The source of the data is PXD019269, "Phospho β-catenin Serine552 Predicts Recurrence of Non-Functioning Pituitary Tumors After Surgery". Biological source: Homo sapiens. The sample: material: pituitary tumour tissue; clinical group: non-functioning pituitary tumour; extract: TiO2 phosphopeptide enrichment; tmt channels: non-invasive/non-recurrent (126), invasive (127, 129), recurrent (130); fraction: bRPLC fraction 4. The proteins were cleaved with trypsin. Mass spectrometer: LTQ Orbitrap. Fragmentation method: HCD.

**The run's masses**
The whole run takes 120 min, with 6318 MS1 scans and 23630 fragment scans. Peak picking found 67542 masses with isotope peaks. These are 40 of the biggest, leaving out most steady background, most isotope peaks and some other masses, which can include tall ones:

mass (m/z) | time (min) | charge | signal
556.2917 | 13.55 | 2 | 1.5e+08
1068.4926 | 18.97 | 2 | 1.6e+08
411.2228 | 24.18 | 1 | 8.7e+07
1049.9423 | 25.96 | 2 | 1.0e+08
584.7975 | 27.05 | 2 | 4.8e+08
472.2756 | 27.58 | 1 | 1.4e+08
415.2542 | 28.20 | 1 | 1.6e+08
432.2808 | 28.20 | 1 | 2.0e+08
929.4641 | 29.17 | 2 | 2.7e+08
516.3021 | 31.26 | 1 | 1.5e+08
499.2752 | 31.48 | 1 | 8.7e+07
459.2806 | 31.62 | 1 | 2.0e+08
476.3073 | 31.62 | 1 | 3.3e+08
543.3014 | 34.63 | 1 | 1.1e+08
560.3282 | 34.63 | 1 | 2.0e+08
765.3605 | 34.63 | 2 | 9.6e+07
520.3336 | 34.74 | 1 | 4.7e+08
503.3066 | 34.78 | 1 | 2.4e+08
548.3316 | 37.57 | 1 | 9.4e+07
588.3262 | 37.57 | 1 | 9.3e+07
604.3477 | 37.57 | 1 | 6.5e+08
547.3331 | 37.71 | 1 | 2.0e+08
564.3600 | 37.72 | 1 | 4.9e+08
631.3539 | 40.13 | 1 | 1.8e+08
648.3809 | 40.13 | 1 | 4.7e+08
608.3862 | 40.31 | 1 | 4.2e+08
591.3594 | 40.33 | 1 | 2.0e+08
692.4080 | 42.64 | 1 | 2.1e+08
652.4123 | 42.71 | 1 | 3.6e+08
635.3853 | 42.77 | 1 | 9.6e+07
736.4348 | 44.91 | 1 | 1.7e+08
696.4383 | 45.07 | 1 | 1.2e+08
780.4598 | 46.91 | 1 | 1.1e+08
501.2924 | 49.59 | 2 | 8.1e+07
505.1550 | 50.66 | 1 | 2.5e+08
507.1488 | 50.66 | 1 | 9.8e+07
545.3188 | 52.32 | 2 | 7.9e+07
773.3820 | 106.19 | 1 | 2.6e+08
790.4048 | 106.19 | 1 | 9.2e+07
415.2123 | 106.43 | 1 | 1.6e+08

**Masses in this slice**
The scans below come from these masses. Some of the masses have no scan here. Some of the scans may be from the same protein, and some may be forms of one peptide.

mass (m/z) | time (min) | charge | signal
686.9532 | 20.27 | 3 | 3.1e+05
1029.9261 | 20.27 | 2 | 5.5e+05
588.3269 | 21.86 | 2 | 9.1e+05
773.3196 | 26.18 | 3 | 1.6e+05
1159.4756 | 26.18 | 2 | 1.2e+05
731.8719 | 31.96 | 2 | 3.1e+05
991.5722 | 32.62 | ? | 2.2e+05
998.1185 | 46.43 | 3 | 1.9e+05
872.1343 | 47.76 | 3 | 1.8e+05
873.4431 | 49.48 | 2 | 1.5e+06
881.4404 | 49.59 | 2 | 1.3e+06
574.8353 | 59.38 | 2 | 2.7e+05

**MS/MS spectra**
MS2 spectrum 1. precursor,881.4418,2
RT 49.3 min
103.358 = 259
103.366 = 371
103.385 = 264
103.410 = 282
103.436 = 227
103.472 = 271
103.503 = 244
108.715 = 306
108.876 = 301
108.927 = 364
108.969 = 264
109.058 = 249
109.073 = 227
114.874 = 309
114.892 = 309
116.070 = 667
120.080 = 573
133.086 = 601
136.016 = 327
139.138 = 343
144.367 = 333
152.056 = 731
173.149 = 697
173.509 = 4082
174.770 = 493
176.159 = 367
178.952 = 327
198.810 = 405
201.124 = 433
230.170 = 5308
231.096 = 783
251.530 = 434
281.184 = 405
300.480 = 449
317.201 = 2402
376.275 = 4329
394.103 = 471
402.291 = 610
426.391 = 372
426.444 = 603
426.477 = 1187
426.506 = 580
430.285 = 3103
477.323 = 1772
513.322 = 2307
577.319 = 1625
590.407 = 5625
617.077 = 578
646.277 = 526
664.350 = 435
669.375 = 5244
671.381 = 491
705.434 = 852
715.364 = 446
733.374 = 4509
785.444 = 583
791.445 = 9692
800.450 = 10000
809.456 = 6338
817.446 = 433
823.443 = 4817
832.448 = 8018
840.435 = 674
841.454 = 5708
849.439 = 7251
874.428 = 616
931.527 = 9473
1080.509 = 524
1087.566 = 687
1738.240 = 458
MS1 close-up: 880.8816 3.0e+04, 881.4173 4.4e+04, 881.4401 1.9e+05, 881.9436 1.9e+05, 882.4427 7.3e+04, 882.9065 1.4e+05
Interpreted peaks: 376.275 y1+, 477.323 y2+, 590.407 y3+, 705.434 y4+, 931.527 y6+, 317.201 b1+, 430.285 b2+, 577.319 b3+, 664.350 b4+, 817.446 y5-NH3+, 1080.509 y7-H2O+, 513.322 b3-CH4SO+, 733.374 b5-H3PO4+, 402.291 a2+, 832.448 parent-H3PO4++, 849.439 parent-CH4SO++, 230.170 whole tag
Peptide: [TMT6plex]-SLM[Oxidation]SS[Phospho]PEDLTK[TMT6plex]
How sure: confident

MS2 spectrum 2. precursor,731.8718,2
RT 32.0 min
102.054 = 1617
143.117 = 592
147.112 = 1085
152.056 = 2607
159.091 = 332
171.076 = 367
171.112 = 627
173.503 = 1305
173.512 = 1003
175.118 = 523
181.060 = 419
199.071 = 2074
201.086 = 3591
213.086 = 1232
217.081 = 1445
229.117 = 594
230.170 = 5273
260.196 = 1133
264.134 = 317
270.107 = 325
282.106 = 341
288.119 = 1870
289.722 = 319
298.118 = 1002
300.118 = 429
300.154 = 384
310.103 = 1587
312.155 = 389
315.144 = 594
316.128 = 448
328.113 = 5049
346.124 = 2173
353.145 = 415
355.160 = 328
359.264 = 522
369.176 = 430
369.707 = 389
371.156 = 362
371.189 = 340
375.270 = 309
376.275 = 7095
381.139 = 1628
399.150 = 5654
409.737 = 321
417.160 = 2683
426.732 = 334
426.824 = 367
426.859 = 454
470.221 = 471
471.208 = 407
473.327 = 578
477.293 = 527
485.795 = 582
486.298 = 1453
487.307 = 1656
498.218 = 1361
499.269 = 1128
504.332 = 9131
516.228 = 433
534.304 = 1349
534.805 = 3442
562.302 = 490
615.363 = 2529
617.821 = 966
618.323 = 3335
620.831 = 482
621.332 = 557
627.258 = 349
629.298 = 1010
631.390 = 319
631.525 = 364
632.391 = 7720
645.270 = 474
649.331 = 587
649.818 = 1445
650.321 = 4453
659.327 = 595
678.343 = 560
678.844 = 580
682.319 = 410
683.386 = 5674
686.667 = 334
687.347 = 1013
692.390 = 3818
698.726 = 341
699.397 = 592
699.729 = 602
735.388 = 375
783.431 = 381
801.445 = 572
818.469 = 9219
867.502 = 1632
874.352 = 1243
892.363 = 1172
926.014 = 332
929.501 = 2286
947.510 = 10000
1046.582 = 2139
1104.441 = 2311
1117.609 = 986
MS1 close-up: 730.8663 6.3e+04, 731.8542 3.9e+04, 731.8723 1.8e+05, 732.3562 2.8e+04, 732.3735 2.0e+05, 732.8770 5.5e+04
Interpreted peaks: 376.275 y1+, 504.332 y2+, 632.391 y3+, 818.469 y4+, 947.510 y5+, 1046.582 y6+, 1117.609 y7+, 217.081 b2+, 346.124 b3+, 417.160 b4+, 516.228 b5+, 645.270 b6+, 487.307 y2-NH3+, 615.363 y3-NH3+, 801.445 y4-NH3+, 929.501 y5-H2O+, 199.071 b2-H2O+, 328.113 b3-H2O+, 399.150 b4-H2O+, 498.218 b5-H2O+, 627.258 b6-H2O+, 102.054 a1+, 143.117 internal AV-CO, 171.112 internal AV, 201.086 internal EA, 229.117 internal VE, 270.107 internal SEA-H2O, 288.119 internal SEA, 298.118 internal EW-H2O, 300.154 internal EAV, 315.144 internal WQ, 316.128 internal EW, 159.091 imm(W), 230.170 whole tag
Peptide: ESEAVEWQQK[TMT6plex]
How sure: confident

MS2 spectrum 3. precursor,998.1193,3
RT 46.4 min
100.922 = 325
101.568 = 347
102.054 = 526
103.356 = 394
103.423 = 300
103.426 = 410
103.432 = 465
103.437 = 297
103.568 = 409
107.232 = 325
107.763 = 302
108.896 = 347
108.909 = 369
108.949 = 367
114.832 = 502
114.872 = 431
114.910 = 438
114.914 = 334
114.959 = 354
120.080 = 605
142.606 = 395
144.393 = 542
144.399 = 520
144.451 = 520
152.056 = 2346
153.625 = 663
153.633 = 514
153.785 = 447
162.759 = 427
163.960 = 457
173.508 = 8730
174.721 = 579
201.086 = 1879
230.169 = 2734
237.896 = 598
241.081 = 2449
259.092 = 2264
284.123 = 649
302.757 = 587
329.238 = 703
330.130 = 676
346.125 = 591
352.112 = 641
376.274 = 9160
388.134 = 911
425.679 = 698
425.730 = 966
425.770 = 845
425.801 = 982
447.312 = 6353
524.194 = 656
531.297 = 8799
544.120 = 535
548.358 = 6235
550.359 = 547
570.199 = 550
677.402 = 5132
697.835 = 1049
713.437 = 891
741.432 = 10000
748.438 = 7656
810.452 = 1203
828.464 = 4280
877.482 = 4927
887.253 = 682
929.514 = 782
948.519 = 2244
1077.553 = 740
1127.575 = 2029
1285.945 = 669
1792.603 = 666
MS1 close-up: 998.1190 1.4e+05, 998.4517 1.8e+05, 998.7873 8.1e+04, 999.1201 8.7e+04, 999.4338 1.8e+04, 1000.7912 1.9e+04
Interpreted peaks: 376.274 y1+, 447.312 y2+, 548.358 y3+, 677.402 y4+, 748.438 y5+, 877.482 y6+, 948.519 y7+, 1077.553 y8+, 329.238 b1+, 531.297 b3+, 741.432 b5+, 828.464 b6+, 929.514 b7+, 810.452 b6-H2O+, 1127.575 b9-H3PO4+, 713.437 a5+, 201.086 internal EA, 241.081 internal EE-H2O, 259.092 internal EE, 330.130 internal EEA, 346.125 internal SEE, 388.134 internal EEE, 102.054 imm(E), 230.169 whole tag
Peptide: [TMT6plex]-VSDPISTS[Phospho]ESSEEEEEAEAETAK[TMT6plex]
How sure: probable
Also possible: [TMT6plex]-VSDPISTSESS[Phospho]EEEEEAEAETAK[TMT6plex] (unlikely); [TMT6plex]-VSDPISTSES[Phospho]SEEEEEAEAETAK[TMT6plex] (unlikely)

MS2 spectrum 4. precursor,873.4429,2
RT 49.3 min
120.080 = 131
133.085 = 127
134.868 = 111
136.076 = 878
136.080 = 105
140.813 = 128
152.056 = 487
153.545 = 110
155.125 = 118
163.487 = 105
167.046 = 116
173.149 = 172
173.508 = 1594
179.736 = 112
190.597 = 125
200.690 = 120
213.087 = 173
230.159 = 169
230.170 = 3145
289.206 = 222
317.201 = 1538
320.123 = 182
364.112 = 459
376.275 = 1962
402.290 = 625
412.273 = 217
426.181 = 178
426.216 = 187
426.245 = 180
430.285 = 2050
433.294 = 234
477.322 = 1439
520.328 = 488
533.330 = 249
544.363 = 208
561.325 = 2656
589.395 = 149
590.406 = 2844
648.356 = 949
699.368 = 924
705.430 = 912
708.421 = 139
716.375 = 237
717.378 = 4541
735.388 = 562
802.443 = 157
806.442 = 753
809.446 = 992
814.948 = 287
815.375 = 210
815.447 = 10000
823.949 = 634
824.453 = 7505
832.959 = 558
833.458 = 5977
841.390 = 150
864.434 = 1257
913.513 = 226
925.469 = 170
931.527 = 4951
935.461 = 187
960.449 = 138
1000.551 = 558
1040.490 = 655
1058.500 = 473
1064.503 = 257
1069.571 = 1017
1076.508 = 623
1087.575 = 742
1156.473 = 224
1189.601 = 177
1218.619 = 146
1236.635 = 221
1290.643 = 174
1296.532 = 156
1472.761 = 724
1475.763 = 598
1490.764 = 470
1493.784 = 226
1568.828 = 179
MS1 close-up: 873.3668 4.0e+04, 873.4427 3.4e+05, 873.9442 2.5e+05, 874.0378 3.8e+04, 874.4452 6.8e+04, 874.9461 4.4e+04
Compared with scan 1, the neutral mass is about 16.00 Da lighter. Recurring here: scan 1's b1+, b2+, y1+, y2+, y3+, y4+ and y6+. Moved by the same mass: scan 1's b3+ to 561.325, b4+ to 648.356.
Interpreted peaks: 376.275 y1+, 477.322 y2+, 590.406 y3+, 705.430 y4+, 931.527 y6+, 317.201 b1+, 430.285 b2+, 561.325 b3+, 648.356 b4+, 1156.473 b8+, 913.513 y6-H2O+, 1000.551 y7-H3PO4+, 1087.575 y8-H3PO4+, 1218.619 y9-H3PO4+, 412.273 b2-H2O+, 717.378 b5-H3PO4+, 1058.500 b8-H3PO4+, 289.206 a1+, 402.290 a2+, 533.330 a3+, 824.453 parent-H3PO4++, 864.434 parent-H2O++, 230.170 whole tag
Peptide: [TMT6plex]-SLMSS[Phospho]PEDLTK[TMT6plex]
How sure: confident

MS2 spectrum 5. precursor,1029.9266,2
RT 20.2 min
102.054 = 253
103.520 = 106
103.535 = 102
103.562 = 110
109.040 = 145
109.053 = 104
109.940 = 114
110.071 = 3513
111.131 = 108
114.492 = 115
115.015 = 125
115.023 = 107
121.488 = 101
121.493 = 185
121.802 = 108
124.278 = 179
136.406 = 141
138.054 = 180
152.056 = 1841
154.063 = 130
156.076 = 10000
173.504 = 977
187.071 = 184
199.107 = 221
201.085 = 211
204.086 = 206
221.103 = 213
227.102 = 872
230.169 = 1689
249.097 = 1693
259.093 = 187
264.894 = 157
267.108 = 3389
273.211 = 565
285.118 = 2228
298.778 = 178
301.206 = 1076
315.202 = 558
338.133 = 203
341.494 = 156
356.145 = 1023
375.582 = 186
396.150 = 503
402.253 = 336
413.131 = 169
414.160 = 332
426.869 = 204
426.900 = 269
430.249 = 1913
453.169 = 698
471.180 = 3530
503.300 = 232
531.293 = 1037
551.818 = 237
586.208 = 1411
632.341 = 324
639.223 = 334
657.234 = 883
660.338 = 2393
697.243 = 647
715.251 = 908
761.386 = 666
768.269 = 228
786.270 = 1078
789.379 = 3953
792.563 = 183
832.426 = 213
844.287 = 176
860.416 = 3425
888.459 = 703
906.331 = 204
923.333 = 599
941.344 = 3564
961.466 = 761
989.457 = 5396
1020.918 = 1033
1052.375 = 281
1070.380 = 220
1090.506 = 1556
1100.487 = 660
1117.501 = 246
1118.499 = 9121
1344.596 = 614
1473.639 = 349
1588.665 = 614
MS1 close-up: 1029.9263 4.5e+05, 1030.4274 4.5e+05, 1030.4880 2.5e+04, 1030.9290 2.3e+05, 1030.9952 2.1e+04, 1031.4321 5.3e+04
Interpreted peaks: 156.076 y1+, 285.118 y2+, 414.160 y3+, 471.180 y4+, 586.208 y5+, 715.251 y6+, 844.287 y7+, 941.344 y8+, 1070.380 y9+, 301.206 b1+, 430.249 b2+, 531.293 b3+, 660.338 b4+, 789.379 b5+, 860.416 b6+, 989.457 b7+, 1118.499 b8+, 1344.596 b10+, 1473.639 b11+, 1588.665 b12+, 267.108 y2-H2O+, 396.150 y3-H2O+, 453.169 y4-H2O+, 697.243 y6-H2O+, 923.333 y8-H2O+, 1052.375 y9-H2O+, 1100.487 b8-H2O+, 273.211 a1+, 402.253 a2+, 503.300 a3+, 632.341 a4+, 761.386 a5+, 832.426 a6+, 961.466 a7+, 1090.506 a8+, 1020.918 parent-H2O++, 187.071 internal GE, 199.107 internal EP-CO, 201.085 internal EA, 227.102 internal EP, 259.093 internal EE, 338.133 internal EEP-H2O, 356.145 internal EEP, 657.234 internal PEEDGE, 102.054 imm(E), 110.071 imm(H), 230.169 whole tag
Peptide: [TMT6plex]-AETEEAEEPEEDGEEH
How sure: confident

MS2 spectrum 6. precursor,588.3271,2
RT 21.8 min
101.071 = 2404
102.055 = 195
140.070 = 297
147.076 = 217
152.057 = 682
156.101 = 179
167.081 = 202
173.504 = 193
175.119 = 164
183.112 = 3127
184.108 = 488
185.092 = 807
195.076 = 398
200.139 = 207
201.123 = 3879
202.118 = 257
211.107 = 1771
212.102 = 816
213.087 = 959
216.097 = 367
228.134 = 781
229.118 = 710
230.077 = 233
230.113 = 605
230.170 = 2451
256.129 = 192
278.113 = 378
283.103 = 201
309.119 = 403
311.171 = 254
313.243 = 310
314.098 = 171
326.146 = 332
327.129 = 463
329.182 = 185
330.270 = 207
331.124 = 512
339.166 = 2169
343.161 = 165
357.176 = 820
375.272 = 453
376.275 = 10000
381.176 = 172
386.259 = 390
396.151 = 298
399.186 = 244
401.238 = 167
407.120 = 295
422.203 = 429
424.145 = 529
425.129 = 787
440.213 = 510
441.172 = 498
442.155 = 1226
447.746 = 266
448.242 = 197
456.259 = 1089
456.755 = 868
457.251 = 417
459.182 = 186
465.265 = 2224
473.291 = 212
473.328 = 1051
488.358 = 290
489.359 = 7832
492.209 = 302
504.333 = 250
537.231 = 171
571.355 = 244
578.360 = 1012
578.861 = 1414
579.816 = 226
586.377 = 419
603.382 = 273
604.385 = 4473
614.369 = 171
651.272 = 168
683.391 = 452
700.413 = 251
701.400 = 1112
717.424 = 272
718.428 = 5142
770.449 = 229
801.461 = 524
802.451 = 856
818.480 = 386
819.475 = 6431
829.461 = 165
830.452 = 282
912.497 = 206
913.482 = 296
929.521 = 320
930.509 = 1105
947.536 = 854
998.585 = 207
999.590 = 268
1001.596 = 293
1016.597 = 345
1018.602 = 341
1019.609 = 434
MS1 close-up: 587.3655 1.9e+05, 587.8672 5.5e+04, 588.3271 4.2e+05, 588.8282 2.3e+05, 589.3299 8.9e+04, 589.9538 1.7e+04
Interpreted peaks: 376.275 y1+, 489.359 y2+, 604.385 y3+, 718.428 y4+, 819.475 y5+, 947.536 y6+, 229.118 b2+, 357.176 b3+, 586.377 y3-H2O+, 700.413 y4-H2O+, 701.400 y4-NH3+, 801.461 y5-H2O+, 802.451 y5-NH3+, 401.238 y5-H2O++, 929.521 y6-H2O+, 930.509 y6-NH3+, 465.265 y6-H2O++, 211.107 b2-H2O+, 339.166 b3-H2O+, 440.213 b4-H2O+, 102.055 a1+, 201.123 a2+, 329.182 a3+, 579.816 parent-NH3++, 200.139 internal VQ-CO, 202.118 internal QT-CO, 212.102 internal QT-H2O, 216.097 internal TN, 228.134 internal VQ, 230.077 internal ND, 230.113 internal QT, 331.124 internal TND, 343.161 internal NDL, 459.182 internal QTND, 101.071 imm(Q), 230.170 whole tag
Peptide: EVQTNDLK[TMT6plex]
How sure: confident

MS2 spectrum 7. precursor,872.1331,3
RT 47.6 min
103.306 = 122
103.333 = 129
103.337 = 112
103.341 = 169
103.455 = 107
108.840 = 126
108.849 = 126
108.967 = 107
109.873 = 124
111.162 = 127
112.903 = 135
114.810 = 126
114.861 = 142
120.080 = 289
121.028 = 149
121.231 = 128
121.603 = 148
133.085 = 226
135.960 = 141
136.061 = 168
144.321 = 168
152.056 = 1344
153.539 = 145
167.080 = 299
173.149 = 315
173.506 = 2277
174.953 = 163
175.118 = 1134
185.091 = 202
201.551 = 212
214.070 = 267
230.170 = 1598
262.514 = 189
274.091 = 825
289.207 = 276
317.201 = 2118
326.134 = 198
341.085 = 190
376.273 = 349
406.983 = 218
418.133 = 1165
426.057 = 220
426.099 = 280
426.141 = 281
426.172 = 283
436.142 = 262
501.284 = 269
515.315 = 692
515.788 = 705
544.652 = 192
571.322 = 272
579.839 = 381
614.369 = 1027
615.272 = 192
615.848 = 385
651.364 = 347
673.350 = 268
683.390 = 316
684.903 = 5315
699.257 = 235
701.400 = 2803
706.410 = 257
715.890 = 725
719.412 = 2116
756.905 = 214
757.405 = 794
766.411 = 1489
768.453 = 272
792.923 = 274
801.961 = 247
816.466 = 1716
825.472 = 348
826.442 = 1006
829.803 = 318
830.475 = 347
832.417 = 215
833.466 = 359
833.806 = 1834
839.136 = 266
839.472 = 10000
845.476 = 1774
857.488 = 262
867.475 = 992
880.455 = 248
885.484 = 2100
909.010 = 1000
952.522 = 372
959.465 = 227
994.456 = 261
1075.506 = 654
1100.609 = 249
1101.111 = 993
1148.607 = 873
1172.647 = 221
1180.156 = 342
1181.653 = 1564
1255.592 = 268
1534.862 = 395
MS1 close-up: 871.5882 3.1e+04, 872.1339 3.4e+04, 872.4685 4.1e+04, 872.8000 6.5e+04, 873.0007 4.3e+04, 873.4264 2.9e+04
Interpreted peaks: 175.118 y1+, 571.322 y5+, 515.315 y7++, 579.839 y8++, 684.903 y10++, 317.201 b1+, 501.284 b3+, 614.369 b4+, 701.400 b5+, 885.484 b7+, 719.412 y11-H3PO4++, 1534.862 y12-H3PO4+, 816.466 y13-H3PO4++, 1100.609 y19-H3PO4++, 683.390 b5-H2O+, 867.475 b7-H2O+, 1148.607 b10-H3PO4+, 289.207 a1+, 857.488 a7+, 839.472 parent-H3PO4+++, 167.080 internal PS-H2O, 185.091 internal PS, 230.170 whole tag
Peptide: [TMT6plex]-SPSLSPSPPS[Phospho]PLEK[TMT6plex]TPLGER
How sure: confident

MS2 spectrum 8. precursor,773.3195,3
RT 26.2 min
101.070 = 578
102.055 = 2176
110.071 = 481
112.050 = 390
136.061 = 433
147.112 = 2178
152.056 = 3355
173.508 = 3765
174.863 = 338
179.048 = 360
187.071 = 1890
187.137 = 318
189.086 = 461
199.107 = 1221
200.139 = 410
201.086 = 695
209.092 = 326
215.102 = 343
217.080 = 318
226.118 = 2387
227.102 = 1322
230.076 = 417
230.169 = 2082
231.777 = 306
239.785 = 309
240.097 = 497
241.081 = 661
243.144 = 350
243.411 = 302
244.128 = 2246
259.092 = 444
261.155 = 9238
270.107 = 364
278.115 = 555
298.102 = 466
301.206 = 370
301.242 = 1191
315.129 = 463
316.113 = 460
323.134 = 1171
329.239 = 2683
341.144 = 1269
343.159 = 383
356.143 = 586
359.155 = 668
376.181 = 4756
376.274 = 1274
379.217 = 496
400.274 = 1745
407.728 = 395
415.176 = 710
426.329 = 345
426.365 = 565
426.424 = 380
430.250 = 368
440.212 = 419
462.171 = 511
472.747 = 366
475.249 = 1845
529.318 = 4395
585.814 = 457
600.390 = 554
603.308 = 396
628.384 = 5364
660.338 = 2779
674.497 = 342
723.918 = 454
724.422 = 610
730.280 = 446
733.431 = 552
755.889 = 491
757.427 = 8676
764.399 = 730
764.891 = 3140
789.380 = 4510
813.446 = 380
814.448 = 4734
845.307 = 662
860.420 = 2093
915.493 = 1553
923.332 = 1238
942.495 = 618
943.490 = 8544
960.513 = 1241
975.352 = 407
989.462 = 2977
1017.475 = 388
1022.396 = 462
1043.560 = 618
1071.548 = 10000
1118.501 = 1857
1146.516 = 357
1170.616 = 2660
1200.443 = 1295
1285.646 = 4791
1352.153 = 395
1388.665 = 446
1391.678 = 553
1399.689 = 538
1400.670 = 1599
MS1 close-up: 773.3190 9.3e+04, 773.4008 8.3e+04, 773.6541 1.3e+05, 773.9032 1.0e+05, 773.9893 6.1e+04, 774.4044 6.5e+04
Relative to scan 5, the neutral mass is about 259.10 Da heavier. The peaks in common include that scan's b1+, b2+, b4+, b5+, b6+, b7+ and b8+. Moved by the same mass: that scan's y1+ to 415.176 (y3+ here), y4+ to 730.280 (y6+ here), y5+ to 845.307 (y7+ here), y8+ to 1200.443 (y10+ here).
Interpreted peaks: 179.048 y1+, 278.115 y2+, 415.176 y3+, 730.280 y6+, 845.307 y7+, 1200.443 y10+, 301.206 b1+, 430.250 b2+, 660.338 b4+, 789.380 b5+, 860.420 b6+, 989.462 b7+, 1118.501 b8+, 102.055 imm(E), 110.071 imm(H), 230.169 whole tag
Peptide: [TMT6plex]-AETEEAEEPEEDGEEHVC[Carbamidomethyl]
How sure: probable

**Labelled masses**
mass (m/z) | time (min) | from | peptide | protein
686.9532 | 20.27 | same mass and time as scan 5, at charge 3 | [TMT6plex]-AETEEAEEPEEDGEEH | MAP1B
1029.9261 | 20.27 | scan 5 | [TMT6plex]-AETEEAEEPEEDGEEH | MAP1B
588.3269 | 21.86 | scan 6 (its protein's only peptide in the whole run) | EVQTNDLK[TMT6plex] | RPS3A (rests on one peptide)
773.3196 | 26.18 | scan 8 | [TMT6plex]-AETEEAEEPEEDGEEHVC[Carbamidomethyl] | MAP1B
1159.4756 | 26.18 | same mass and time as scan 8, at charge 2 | [TMT6plex]-AETEEAEEPEEDGEEHVC[Carbamidomethyl] | MAP1B
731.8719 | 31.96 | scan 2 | ESEAVEWQQK[TMT6plex] | MSN
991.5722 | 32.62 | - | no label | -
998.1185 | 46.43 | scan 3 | [TMT6plex]-VSDPISTS[Phospho]ESSEEEEEAEAETAK[TMT6plex] (site uncertain) | TCOF1
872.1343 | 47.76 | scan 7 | [TMT6plex]-SPSLSPSPPS[Phospho]PLEK[TMT6plex]TPLGER | MAP1B
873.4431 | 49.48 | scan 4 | [TMT6plex]-SLMSS[Phospho]PEDLTK[TMT6plex] | MAP1B
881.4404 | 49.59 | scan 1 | [TMT6plex]-SLM[Oxidation]SS[Phospho]PEDLTK[TMT6plex] | MAP1B
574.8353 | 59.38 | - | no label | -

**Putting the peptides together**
- Scans 1, 4, 5, 7 and 8: 4 peptides of Microtubule-associated protein 1B (MAP1B, P46821). These scans cover residues 828-838, 946-963 and 1256-1275 of its 2468 residues.